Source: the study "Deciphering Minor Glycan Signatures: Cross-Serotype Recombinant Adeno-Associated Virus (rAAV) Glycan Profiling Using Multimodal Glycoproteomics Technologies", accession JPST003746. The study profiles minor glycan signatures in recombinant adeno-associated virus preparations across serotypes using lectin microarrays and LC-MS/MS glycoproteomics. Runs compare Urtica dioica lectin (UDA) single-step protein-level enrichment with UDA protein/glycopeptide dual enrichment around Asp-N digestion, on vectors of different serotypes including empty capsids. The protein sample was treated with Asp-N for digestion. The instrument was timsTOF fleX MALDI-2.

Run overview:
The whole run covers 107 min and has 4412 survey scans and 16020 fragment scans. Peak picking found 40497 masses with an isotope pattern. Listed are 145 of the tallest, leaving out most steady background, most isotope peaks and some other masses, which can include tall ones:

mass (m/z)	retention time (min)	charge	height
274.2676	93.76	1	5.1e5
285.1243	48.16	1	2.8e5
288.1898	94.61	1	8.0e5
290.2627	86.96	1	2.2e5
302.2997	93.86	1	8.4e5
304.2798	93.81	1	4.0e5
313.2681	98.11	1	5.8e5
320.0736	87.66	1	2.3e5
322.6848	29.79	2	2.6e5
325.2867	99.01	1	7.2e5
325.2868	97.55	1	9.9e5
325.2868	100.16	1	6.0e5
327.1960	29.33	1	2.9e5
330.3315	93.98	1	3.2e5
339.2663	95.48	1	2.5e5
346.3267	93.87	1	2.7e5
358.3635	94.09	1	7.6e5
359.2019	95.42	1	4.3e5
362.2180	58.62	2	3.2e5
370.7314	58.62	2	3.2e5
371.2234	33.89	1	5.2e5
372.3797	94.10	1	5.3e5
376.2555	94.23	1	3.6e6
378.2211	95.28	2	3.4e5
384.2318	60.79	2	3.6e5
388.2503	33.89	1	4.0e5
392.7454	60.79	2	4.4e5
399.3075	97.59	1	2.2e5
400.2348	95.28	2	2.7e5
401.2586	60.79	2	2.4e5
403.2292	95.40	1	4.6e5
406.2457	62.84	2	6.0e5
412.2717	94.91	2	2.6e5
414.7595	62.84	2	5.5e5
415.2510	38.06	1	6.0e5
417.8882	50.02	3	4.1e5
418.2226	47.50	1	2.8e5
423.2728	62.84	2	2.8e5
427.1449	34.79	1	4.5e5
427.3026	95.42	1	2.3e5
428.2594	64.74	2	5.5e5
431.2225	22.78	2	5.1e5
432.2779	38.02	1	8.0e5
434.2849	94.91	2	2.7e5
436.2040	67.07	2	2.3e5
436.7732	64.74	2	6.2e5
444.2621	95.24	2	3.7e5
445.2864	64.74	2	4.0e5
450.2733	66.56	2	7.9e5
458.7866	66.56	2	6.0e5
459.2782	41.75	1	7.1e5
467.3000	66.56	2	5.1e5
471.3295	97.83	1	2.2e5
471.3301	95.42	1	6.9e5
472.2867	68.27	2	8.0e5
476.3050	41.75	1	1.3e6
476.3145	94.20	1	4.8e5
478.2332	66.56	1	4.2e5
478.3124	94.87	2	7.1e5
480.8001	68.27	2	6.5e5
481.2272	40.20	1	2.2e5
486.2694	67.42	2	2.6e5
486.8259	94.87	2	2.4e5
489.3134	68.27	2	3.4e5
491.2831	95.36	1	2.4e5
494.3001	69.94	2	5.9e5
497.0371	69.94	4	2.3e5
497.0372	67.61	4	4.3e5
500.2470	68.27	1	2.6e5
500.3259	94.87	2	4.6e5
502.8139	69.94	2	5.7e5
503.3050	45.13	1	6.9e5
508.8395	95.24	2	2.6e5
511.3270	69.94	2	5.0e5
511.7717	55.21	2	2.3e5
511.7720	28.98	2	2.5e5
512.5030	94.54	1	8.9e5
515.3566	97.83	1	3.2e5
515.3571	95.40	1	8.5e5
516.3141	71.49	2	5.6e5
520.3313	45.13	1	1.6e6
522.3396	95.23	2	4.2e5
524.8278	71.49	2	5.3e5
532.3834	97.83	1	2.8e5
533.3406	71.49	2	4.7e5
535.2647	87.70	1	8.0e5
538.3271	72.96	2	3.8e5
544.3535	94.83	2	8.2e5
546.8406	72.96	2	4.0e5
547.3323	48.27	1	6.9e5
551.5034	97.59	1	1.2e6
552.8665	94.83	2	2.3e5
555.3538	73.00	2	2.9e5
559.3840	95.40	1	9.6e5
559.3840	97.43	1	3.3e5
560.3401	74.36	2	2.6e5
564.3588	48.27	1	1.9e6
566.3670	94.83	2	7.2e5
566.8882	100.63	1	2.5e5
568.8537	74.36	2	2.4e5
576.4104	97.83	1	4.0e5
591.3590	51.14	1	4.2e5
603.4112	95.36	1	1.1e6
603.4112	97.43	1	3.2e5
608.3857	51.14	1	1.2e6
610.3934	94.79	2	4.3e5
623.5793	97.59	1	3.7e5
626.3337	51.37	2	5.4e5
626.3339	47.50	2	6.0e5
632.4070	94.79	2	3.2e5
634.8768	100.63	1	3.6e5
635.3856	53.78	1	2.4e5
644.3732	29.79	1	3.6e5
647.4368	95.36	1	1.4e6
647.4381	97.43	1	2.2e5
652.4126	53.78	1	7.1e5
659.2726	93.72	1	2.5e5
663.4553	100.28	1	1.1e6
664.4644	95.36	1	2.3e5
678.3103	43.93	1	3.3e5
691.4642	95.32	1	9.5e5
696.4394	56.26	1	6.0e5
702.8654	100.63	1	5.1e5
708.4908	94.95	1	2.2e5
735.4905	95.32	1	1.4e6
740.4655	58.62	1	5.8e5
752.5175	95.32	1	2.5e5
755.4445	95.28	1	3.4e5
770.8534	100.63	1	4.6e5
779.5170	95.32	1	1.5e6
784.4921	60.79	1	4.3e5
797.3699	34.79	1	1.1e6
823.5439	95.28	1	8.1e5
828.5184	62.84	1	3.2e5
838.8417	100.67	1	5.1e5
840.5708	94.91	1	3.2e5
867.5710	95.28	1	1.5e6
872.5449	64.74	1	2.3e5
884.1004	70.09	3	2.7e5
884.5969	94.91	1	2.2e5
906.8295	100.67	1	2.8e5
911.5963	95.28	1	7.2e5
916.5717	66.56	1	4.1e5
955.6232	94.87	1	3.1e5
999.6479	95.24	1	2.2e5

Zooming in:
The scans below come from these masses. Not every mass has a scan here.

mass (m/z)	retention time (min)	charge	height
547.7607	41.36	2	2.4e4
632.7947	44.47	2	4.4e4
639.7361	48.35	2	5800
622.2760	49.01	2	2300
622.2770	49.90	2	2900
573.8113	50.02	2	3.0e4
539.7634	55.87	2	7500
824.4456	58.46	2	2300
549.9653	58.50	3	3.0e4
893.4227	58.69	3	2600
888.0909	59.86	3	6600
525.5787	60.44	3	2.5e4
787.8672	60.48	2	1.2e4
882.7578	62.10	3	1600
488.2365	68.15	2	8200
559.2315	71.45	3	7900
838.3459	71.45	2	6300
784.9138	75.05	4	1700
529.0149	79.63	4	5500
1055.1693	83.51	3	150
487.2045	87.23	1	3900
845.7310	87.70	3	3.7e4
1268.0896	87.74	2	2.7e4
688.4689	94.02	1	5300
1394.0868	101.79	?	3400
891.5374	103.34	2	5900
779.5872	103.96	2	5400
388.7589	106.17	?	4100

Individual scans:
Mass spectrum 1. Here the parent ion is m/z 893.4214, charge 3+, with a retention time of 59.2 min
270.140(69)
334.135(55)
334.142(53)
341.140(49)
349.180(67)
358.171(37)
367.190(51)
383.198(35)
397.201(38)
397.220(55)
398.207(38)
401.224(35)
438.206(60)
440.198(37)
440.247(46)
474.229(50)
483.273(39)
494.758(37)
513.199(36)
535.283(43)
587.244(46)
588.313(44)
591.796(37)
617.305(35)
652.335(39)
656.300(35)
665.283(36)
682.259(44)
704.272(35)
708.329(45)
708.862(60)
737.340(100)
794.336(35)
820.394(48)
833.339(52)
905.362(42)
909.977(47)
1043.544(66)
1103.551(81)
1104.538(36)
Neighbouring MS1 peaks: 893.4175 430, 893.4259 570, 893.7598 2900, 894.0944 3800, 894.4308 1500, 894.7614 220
Annotation: 334.142 [y3] | 341.140 [b3] | 438.206 [b4] | 737.340 [b7] | 1103.551 [b11]
Putative peptide: DPQPLGEPPATPAAVGPTTM(ox)ASGGGAPM(ox)A
Est. probability: 60%

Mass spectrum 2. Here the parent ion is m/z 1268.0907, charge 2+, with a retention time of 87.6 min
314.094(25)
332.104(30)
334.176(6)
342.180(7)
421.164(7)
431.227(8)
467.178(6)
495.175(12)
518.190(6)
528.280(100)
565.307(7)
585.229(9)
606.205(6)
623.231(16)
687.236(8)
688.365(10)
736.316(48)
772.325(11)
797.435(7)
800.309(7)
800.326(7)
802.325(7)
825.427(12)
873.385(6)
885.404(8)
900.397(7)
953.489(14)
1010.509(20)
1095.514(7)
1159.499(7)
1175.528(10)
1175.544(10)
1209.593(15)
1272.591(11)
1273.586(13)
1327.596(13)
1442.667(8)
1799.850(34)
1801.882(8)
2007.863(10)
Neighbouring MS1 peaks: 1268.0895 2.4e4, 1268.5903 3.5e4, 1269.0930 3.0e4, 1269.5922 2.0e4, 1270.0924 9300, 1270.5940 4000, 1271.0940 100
Annotation: 314.094 [b3-H2O] | 332.104 [b3] | 334.176 [y3] | 342.180 [internal PPF] | 431.227 [y4] | 467.178 [a4] | 495.175 [b4] | 528.280 [y5] | 606.205 [b5-NH3] | 623.231 [b5] | 736.316 [b6] | 1095.514 [b9] | 1327.596 [y13] | 1799.850 [y17] | 2007.863 [b18]
Putative peptide: DSEYQLPYVLGSAHQGC[+45.9877]LPPFPA
Est. probability: 90%

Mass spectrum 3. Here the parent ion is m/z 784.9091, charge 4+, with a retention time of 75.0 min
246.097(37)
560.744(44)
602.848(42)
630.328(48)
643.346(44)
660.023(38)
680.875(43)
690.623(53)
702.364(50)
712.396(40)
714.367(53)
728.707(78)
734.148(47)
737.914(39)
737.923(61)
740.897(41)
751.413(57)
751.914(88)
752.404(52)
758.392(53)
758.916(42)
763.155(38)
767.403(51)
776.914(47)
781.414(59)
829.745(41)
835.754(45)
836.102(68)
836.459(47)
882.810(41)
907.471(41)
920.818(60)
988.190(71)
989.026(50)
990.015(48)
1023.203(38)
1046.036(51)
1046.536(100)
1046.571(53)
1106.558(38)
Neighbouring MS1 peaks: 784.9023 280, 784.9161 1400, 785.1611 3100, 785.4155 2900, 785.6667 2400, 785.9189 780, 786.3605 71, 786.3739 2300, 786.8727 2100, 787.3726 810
Annotation: 751.413 [b13 2+] | 751.914 [b13 2+ iso1] | 920.818 [b23 3+] | 989.026 [b17 2+] | 1046.036 [b18 2+] | 1046.536 [b18 2+ iso1] | 1046.571 [y9]
Putative peptide: DRVITTSTRTWALPTYNNHLYKQISSA
Est. probability: 60%

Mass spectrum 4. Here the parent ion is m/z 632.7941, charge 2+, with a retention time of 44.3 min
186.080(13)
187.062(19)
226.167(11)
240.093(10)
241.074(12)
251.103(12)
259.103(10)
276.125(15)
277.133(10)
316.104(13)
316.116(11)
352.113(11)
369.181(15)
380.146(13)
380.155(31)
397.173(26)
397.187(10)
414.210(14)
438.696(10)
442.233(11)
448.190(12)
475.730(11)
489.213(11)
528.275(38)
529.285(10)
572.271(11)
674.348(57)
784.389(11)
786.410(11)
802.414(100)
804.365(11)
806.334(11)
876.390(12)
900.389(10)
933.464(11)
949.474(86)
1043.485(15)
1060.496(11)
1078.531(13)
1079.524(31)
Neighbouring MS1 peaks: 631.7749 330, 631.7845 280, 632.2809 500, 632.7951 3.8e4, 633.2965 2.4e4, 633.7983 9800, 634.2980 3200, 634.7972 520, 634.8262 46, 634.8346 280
Annotation: 276.125 [y2] | 316.116 [b3] | 414.210 [internal QER] | 438.696 [b7 2+] | 528.275 [y4-NH3] | 674.348 [y5] | 784.389 [y6-H2O] | 802.414 [y6] | 876.390 [b7] | 949.474 [y7] | 1060.496 [y8-H2O] | 1078.531 [y8]
Putative peptide: DAEFQERLQE
Est. probability: 99%

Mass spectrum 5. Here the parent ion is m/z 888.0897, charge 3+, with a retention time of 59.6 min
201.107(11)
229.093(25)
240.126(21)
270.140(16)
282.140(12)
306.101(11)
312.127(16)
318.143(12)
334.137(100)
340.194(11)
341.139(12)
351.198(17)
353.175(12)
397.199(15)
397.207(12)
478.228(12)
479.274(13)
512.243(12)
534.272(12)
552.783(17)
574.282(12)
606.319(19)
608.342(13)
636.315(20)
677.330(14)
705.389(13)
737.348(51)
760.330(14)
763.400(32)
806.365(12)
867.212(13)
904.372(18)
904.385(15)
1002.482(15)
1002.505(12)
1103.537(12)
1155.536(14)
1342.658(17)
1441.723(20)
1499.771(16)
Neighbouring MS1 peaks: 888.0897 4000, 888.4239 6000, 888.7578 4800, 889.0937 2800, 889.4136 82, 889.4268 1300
Annotation: 334.137 [y3] | 341.139 [b3] | 397.207 [internal PLGE] | 512.243 [y7-CH4SO] | 737.348 [b7] | 1002.482 [b10] | 1103.537 [b11] | 1342.658 [b14] | 1441.723 [b15]
Putative peptide: DPQPLGEPPATPAAVGPTTMASGGGAPM(ox)A
Est. probability: 75%
Runners-up: DPQPLGEPPATPAAVGPTTM(ox)ASGGGAPMA, 15%
The peaks do not settle the modification site.

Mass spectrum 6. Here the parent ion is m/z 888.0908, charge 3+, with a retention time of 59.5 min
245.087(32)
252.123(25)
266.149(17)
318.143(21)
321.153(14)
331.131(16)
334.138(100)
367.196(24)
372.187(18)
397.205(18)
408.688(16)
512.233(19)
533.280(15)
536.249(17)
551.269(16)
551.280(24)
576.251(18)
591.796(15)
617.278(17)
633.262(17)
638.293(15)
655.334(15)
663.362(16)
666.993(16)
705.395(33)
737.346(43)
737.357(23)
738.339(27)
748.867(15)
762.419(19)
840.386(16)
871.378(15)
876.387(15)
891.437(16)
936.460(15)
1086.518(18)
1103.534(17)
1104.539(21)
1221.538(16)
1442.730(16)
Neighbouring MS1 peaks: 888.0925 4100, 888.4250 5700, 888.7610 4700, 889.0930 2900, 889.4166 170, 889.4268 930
Annotation: 266.149 [internal PPA] | 334.138 [y3] | 367.196 [internal PPAT] | 397.205 [internal PLGE] | 533.280 [b5-H2O] | 551.280 [b5] | 576.251 [y7] | 737.346 [b7] | 1086.518 [b11-NH3] | 1103.534 [b11] | 1104.539 [b11 iso1] | 1221.538 [y14]
Putative peptide: DPQPLGEPPATPAAVGPTTMASGGGAPM(ox)A
Est. probability: 55%

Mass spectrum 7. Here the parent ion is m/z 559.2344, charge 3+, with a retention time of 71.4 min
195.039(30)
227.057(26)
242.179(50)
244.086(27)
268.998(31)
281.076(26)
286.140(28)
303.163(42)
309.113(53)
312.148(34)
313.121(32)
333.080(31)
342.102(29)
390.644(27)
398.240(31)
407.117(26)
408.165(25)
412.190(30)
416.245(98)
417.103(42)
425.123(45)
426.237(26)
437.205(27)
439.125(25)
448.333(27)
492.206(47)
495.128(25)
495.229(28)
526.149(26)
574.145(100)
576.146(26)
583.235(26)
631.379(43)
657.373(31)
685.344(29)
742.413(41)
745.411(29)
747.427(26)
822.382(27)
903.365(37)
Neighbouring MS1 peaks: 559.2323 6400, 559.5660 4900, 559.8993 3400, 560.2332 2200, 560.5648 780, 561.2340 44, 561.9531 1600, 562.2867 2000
Annotation: 408.165 [y6 2+] | 495.229 [b9 2+] | 574.145 [y4]
Putative peptide: DNQDTISSKLKEC[+45.9877]C[+45.9877]
Est. probability: 60%

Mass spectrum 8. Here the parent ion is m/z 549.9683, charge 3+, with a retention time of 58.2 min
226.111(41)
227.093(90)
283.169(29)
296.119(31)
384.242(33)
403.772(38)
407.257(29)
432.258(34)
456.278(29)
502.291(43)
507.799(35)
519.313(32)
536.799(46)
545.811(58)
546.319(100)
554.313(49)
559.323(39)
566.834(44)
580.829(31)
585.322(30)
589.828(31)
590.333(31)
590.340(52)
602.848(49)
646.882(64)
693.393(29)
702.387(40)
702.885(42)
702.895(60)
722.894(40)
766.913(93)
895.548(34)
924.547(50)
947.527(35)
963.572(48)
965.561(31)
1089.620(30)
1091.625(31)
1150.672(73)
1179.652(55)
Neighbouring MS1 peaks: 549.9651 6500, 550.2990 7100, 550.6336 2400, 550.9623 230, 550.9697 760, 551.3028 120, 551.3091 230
Annotation: 546.319 [b10 2+] | 580.829 [b11-H2O 2+] | 589.828 [b11 2+] | 590.333 [b11 2+ iso1] | 693.393 [b13-H2O 2+] | 702.387 [b13 2+] | 702.885 [y12-H2O 2+] | 766.913 [b14 2+] | 963.572 [b9] | 1091.625 [b10]
Putative peptide: APGKKRPVEQSPQEP
Est. probability: 90%

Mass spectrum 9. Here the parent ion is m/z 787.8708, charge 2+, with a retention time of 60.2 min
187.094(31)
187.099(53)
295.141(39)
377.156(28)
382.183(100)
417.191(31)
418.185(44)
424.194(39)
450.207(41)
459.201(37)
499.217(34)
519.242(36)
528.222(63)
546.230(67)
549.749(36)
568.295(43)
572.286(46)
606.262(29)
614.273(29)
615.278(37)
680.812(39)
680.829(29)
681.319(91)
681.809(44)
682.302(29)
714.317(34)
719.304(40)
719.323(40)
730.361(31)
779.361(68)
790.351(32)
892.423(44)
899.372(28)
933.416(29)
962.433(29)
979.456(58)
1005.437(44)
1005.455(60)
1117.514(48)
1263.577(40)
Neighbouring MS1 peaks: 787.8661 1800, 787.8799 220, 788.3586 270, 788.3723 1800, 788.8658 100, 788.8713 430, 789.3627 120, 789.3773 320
Annotation: 424.194 [internal AHSQ] | 459.201 [internal FHSS] | 549.749 [y10-H2O 2+] | 680.812 [y12 2+] | 719.323 [internal PFHSSY] | 730.361 [y13 2+] | 779.361 [precursor-NH3 2+] | 892.423 [y8] | 933.416 [b8] | 962.433 [y9-NH3] | 979.456 [y9] | 1263.577 [y11]
Putative peptide: DVPFHSSYAHSQSL
Est. probability: 90%

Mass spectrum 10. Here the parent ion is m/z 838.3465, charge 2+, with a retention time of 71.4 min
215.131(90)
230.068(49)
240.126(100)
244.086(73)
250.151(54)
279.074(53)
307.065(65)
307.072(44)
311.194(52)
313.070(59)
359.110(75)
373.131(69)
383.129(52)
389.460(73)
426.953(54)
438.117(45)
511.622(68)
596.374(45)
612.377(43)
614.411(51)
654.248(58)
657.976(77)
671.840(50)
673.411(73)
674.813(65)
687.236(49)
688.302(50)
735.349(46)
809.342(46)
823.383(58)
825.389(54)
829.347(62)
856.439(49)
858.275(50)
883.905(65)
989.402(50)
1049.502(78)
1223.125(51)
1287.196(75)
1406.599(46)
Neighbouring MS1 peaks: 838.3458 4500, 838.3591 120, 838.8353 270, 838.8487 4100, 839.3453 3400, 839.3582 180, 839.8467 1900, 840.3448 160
Annotation: 671.840 [b12-NH3 2+] | 687.236 [y5] | 829.347 [precursor-H2O 2+] | 989.402 [y8]
Putative peptide: DNQDTISSKLKEC[+45.9877]C[+45.9877]
Est. probability: 60%

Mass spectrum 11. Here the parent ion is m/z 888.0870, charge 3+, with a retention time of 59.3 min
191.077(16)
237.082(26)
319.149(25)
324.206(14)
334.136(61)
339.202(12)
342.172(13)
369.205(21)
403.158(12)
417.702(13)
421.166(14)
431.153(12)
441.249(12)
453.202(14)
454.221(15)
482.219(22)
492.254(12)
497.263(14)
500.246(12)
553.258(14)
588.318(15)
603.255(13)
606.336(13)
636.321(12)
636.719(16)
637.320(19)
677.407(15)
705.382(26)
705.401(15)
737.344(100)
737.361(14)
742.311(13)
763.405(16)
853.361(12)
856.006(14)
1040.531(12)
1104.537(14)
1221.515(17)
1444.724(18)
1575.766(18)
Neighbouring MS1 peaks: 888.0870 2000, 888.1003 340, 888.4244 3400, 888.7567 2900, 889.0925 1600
Annotation: 421.166 [b4-NH3] | 737.344 [b7] | 1221.515 [y14]
Putative peptide: DPQPLGEPPATPAAVGPTTMASGGGAPM(ox)A
Est. probability: 60%

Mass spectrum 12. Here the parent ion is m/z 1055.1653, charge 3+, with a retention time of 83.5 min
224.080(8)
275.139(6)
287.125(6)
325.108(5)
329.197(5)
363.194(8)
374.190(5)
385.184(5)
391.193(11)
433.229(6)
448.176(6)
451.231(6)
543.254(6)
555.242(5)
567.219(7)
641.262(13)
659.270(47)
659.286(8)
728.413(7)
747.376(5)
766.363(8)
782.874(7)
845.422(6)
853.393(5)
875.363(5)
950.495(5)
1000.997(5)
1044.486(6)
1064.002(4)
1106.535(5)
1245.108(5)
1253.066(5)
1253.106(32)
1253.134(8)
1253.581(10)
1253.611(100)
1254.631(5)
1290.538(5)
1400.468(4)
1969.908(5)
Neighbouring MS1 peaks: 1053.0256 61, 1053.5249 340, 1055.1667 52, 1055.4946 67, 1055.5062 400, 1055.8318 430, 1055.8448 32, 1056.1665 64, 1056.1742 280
Annotation: -
Putative peptide: not identified

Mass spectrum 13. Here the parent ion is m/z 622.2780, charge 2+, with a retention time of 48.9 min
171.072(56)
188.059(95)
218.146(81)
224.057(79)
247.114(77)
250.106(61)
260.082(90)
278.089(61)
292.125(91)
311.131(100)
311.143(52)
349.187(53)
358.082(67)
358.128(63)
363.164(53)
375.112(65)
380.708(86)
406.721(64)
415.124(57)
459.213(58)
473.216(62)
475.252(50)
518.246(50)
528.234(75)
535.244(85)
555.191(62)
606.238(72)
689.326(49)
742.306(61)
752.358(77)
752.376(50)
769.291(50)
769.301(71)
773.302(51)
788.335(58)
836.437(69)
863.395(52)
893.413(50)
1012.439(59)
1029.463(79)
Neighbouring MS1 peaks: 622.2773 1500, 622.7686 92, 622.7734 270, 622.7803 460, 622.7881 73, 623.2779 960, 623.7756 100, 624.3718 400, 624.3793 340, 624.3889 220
Annotation: 475.252 [y4] | 606.238 [b5] | 752.358 [y6] | 769.301 [b6]
Putative peptide: DVC[+45.9877]KNYQEAK
Est. probability: 90%

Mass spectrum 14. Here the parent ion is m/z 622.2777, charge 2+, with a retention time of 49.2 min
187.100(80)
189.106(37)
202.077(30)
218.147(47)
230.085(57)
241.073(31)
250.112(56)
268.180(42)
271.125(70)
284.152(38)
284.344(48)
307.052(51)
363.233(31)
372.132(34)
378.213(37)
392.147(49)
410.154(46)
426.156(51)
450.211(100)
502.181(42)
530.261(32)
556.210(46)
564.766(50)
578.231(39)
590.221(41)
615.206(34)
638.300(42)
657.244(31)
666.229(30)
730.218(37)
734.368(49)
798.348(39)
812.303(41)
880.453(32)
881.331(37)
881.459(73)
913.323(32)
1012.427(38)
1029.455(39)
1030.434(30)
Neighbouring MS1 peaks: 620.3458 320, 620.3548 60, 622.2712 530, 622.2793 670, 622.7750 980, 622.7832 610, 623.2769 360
Annotation: 218.147 [y2] | 564.766 [y9 2+] | 880.453 [y7] | 1012.427 [y8-NH3] | 1029.455 [y8]
Putative peptide: DVC[+45.9877]KNYQEAK
Est. probability: 90%

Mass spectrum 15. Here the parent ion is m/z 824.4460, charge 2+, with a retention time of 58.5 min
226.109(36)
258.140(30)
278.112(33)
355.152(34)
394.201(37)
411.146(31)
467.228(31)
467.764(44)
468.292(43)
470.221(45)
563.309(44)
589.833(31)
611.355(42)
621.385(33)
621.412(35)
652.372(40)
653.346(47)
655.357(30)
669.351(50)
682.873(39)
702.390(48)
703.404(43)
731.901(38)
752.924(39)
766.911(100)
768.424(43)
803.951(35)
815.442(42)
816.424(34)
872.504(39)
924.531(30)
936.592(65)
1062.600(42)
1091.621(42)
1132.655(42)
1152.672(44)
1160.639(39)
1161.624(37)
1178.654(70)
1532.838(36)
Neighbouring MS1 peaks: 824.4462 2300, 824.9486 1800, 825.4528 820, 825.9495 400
The same neutral mass as scan 8, in a different charge state and at about the same time. The peaks in common include scan 8's b10, b11 2+, b13 2+ and b14 2+.
Annotation: 470.221 [y4] | 589.833 [b11 2+] | 621.385 [b6-NH3] | 702.390 [b13 2+] | 766.911 [b14 2+] | 815.442 [precursor-H2O 2+] | 1091.621 [b10] | 1160.639 [b11-H2O] | 1161.624 [b11-NH3] | 1178.654 [b11] | 1532.838 [b14]
Putative peptide: APGKKRPVEQSPQEP
Est. probability: 90%

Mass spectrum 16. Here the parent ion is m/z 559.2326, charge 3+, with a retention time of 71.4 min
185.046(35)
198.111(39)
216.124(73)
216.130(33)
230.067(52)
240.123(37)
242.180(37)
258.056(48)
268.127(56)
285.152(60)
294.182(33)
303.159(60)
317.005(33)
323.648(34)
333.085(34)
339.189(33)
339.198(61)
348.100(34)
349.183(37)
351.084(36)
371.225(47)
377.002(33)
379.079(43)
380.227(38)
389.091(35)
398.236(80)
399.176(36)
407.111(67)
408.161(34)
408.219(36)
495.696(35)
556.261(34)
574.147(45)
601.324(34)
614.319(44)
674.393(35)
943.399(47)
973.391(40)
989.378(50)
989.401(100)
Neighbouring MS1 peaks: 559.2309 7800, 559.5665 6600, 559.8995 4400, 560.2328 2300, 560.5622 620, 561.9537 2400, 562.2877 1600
Annotation: 408.161 [y6 2+] | 574.147 [y4] | 989.401 [y8]
Putative peptide: DNQDTISSKLKEC[+45.9877]C[+45.9877]
Est. probability: 60%

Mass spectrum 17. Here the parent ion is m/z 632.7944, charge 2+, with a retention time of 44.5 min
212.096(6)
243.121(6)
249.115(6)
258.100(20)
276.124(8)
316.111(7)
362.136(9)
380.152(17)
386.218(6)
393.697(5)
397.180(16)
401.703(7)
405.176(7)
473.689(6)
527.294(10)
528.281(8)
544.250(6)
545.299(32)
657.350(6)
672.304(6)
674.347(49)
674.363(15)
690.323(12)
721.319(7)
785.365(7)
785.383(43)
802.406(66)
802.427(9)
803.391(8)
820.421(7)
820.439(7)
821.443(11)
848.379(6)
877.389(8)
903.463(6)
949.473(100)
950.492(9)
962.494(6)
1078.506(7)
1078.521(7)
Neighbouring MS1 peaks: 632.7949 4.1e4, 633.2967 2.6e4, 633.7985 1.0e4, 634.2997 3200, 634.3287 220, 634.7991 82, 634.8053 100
Same precursor as scan 4 and at about the same time. The peaks in common include scan 4's b3, y2, y5, y6, y7 and y8.
Annotation: 276.124 [y2] | 316.111 [b3] | 401.703 [y6 2+] | 405.176 [internal EFQ] | 527.294 [y4-H2O] | 528.281 [y4-NH3] | 545.299 [y4] | 674.347 [y5] | 785.383 [y6-NH3] | 802.406 [y6] | 949.473 [y7] | 1078.521 [y8]
Putative peptide: DAEFQERLQE
Est. probability: 99%

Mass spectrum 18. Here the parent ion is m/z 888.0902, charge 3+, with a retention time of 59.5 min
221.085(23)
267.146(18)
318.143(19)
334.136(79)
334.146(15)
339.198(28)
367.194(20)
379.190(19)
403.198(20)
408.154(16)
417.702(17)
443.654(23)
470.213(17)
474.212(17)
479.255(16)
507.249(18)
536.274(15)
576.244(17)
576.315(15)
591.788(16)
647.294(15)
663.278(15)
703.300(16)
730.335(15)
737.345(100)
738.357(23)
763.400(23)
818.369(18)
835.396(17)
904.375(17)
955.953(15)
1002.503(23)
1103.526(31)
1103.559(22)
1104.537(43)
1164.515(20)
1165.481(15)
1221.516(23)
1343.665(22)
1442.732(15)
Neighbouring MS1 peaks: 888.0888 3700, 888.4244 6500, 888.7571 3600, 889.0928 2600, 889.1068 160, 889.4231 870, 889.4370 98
Annotation: 334.146 [y3] | 576.244 [y7] | 663.278 [y8] | 737.345 [b7] | 1002.503 [b10] | 1103.526 [b11] | 1164.515 [y13] | 1221.516 [y14]
Putative peptide: DPQPLGEPPATPAAVGPTTMASGGGAPM(ox)A
Est. probability: 90%

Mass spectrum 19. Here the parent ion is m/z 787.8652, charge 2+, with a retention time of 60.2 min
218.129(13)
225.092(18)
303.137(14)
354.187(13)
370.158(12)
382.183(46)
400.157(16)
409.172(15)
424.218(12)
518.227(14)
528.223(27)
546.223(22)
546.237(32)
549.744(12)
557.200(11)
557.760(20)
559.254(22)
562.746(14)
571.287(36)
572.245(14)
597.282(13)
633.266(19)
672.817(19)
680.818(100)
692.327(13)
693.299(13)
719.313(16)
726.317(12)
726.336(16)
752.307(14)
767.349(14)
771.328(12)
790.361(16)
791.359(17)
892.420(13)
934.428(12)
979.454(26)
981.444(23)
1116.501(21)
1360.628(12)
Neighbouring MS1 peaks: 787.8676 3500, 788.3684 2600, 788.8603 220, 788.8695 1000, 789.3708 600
Same precursor as scan 9 and at about the same time. Recurring here: scan 9's y8, y9 and y12 2+.
Annotation: 409.172 [internal SSYA] | 549.744 [y10-H2O 2+] | 571.287 [y5] | 680.818 [y12 2+] | 719.313 [internal PFHSSY] | 892.420 [y8] | 979.454 [y9] | 1116.501 [y10] | 1360.628 [y12]
Putative peptide: DVPFHSSYAHSQSL
Est. probability: 90%

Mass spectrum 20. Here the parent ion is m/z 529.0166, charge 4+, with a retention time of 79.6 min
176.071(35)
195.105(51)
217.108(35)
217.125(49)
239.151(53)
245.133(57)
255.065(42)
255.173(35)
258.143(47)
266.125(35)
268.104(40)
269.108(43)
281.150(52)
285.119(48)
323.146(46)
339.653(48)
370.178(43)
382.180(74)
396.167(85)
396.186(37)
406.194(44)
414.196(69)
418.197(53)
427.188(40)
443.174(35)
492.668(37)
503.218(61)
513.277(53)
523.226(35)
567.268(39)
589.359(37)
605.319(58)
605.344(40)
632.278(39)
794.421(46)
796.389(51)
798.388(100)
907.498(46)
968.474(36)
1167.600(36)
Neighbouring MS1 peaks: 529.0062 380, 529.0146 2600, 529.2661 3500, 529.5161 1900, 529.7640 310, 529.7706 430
Annotation: 382.180 [b6-H2O 2+] | 414.196 [b4-H2O] | 503.218 [y4] | 632.278 [y5-H2O]
Putative peptide: DTKSYWKSLGISPFHEFA
Est. probability: 50%

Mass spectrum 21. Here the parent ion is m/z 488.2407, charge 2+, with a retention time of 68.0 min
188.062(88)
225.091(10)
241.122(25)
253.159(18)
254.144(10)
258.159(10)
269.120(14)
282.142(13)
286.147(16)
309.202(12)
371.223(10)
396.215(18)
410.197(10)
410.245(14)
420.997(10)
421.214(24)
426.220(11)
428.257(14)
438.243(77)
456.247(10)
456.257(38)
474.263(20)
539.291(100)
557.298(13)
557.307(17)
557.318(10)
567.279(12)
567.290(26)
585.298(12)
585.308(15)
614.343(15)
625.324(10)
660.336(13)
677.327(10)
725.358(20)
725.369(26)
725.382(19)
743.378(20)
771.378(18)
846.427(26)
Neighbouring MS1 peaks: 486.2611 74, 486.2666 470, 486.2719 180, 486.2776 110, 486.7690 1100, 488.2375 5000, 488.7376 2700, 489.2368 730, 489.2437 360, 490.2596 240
Annotation: 282.142 [b3-H2O] | 438.243 [b4-H2O] | 456.257 [b4] | 557.307 [a5] | 567.290 [b5-H2O] | 585.298 [b5] | 743.378 [a6] | 771.378 [b6] | 846.427 [y6]
Putative peptide: EGIREWW
Est. probability: 99%

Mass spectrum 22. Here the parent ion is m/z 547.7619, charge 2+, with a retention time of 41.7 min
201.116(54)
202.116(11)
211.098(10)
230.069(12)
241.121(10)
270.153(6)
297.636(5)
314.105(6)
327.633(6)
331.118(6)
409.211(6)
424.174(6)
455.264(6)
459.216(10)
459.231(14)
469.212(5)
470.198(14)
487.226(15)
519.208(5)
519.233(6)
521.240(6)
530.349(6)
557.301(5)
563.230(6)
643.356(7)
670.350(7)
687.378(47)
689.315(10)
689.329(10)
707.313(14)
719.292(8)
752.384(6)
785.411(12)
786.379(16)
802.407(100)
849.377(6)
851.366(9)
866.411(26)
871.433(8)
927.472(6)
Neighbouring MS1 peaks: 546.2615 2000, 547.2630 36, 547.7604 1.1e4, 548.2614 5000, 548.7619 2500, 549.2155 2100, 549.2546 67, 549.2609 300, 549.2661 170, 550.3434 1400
Annotation: 687.378 [y6-CH4SO] | 802.407 [y7-CH4SO] | 849.377 [y7-NH3] | 866.411 [y7]
Putative peptide: DIDNTRM(ox)TL
Est. probability: 60%

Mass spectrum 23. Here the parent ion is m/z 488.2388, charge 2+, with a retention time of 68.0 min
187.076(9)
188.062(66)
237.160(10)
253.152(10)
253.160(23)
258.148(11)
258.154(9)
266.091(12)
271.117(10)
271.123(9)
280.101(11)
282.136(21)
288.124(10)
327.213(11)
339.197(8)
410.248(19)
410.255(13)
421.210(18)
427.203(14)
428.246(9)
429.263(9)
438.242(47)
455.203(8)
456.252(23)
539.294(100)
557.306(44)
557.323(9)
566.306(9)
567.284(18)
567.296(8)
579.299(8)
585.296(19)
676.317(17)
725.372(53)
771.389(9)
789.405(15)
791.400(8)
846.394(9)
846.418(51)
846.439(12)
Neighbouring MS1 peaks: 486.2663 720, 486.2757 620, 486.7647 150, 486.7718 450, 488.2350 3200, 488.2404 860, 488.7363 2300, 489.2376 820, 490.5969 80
The same precursor as scan 21 and at about the same time. Shared peaks include that scan's b4, b5, b6 and y6.
Annotation: 327.213 [internal GIR] | 438.242 [b4-H2O] | 456.252 [b4] | 567.284 [b5-H2O] | 585.296 [b5] | 676.317 [y4] | 771.389 [b6] | 789.405 [y5] | 846.418 [y6]
Putative peptide: EGIREWW
Est. probability: 99%

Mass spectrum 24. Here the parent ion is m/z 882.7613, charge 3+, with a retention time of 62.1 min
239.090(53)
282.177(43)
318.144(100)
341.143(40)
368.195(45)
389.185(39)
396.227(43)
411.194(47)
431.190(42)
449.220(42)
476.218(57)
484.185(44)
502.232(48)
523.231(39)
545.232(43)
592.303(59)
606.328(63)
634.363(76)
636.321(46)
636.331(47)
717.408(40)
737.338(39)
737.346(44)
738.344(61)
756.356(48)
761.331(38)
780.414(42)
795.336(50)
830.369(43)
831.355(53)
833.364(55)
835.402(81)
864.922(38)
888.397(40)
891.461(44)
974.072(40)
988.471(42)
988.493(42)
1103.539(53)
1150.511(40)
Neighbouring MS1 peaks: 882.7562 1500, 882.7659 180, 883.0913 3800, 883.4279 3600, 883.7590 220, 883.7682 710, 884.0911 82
Annotation: 318.144 [y3] | 341.143 [b3] | 389.185 [y4] | 737.346 [b7] | 831.355 [y10-H2O] | 1103.539 [b11]
Putative peptide: DPQPLGEPPATPAAVGPTTMASGGGAPMA
Est. probability: 60%

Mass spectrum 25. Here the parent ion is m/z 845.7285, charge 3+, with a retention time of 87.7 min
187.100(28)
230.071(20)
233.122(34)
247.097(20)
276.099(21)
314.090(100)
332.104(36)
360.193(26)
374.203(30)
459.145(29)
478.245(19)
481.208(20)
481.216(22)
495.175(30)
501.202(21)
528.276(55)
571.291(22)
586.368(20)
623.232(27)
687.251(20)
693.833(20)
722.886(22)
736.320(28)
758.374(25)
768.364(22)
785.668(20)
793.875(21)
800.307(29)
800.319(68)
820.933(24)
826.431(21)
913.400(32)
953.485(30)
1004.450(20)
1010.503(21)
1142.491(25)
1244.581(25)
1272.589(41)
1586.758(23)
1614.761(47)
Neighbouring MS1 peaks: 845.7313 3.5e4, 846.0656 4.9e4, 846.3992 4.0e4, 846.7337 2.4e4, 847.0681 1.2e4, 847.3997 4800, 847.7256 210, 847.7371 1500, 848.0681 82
The same neutral mass as scan 2, in a different charge state and at about the same time. Recurring here: scan 2's b3, b4, b5, b6 and y5.
Annotation: 332.104 [b3] | 495.175 [b4] | 528.276 [y5] | 623.232 [b5] | 736.320 [b6] | 1004.450 [b18 2+]
Putative peptide: DSEYQLPYVLGSAHQGC[+45.9877]LPPFPA
Est. probability: 60%

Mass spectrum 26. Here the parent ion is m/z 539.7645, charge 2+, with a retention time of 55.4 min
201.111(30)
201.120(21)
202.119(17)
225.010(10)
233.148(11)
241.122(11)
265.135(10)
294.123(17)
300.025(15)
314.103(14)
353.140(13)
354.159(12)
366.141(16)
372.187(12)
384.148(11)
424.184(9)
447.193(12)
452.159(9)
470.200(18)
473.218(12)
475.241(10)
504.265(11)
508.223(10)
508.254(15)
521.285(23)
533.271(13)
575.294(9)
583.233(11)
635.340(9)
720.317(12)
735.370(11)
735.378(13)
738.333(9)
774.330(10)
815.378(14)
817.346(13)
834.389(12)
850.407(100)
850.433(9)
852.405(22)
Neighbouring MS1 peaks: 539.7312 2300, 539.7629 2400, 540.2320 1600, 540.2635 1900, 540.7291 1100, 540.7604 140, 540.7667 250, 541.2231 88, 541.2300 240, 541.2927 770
Annotation: 201.120 [a2] | 233.148 [y2] | 735.378 [y6] | 850.407 [y7]
Putative peptide: DIDNTRMTL
Est. probability: 90%

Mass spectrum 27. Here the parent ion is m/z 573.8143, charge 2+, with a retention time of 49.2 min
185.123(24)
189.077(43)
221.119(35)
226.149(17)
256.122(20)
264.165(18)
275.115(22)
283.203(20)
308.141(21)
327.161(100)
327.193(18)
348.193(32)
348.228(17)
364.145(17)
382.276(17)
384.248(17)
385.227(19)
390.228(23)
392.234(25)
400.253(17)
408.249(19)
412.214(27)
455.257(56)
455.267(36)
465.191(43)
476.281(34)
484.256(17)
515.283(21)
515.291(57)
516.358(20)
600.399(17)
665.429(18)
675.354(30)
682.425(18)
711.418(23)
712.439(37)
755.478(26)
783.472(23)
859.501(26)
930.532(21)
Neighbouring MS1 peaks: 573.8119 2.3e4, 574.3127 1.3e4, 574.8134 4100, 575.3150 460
Annotation: 385.227 [b3] | 465.191 [y5] | 682.425 [b6]
Putative peptide: DRLLIAGTNSS
Est. probability: 55%

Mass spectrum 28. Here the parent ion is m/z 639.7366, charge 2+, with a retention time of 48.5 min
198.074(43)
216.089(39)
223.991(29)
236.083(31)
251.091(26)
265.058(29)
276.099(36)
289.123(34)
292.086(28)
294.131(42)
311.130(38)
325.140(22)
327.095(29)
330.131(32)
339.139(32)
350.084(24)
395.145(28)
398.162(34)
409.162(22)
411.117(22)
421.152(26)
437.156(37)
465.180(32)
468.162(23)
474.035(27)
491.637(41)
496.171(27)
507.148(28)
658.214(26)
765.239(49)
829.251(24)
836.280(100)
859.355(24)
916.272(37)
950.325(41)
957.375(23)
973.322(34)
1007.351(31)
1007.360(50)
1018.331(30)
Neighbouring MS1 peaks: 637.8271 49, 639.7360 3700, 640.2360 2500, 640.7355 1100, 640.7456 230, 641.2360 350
Annotation: 311.130 [b4-H2O] | 836.280 [y7] | 950.325 [y8] | 957.375 [b10-NH3] | 1007.351 [y9]
Putative peptide: DGVGNSSGNWHC[+45.9877]
Est. probability: 90%

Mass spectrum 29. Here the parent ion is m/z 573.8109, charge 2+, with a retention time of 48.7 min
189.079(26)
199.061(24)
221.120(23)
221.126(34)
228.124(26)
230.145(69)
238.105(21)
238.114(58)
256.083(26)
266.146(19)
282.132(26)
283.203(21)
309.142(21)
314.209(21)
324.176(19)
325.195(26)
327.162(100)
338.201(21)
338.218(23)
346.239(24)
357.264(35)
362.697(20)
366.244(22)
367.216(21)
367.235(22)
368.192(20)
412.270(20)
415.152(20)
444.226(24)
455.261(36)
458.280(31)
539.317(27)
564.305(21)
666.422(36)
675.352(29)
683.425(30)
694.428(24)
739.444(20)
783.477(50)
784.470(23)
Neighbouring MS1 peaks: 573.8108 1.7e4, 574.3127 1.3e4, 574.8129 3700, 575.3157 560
Annotation: 368.192 [b3-NH3] | 739.444 [b7]
Putative peptide: DRLLIAGTNSS
Est. probability: 60%

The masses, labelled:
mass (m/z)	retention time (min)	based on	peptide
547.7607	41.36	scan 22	DIDNTRM(ox)TL (uncertain)
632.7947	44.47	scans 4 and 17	DAEFQERLQE
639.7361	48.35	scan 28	DGVGNSSGNWHC[+45.9877]
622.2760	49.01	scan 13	DVC[+45.9877]KNYQEAK
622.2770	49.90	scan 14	DVC[+45.9877]KNYQEAK
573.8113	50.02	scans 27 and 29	DRLLIAGTNSS (uncertain)
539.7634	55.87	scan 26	DIDNTRMTL
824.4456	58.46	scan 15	APGKKRPVEQSPQEP
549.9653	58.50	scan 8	APGKKRPVEQSPQEP
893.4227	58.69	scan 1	DPQPLGEPPATPAAVGPTTM(ox)ASGGGAPM(ox)A (uncertain)
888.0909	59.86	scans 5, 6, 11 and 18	DPQPLGEPPATPAAVGPTTMASGGGAPM(ox)A
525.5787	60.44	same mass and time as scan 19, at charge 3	DVPFHSSYAHSQSL
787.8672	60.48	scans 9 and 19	DVPFHSSYAHSQSL
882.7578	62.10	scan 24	DPQPLGEPPATPAAVGPTTMASGGGAPMA (uncertain)
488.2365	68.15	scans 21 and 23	EGIREWW
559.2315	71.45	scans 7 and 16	DNQDTISSKLKEC[+45.9877]C[+45.9877] (uncertain)
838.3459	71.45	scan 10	DNQDTISSKLKEC[+45.9877]C[+45.9877] (uncertain)
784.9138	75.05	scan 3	DRVITTSTRTWALPTYNNHLYKQISSA (uncertain)
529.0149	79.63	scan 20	DTKSYWKSLGISPFHEFA (uncertain)
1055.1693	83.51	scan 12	not assigned
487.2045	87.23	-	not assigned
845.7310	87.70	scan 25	DSEYQLPYVLGSAHQGC[+45.9877]LPPFPA (uncertain)
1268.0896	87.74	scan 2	DSEYQLPYVLGSAHQGC[+45.9877]LPPFPA
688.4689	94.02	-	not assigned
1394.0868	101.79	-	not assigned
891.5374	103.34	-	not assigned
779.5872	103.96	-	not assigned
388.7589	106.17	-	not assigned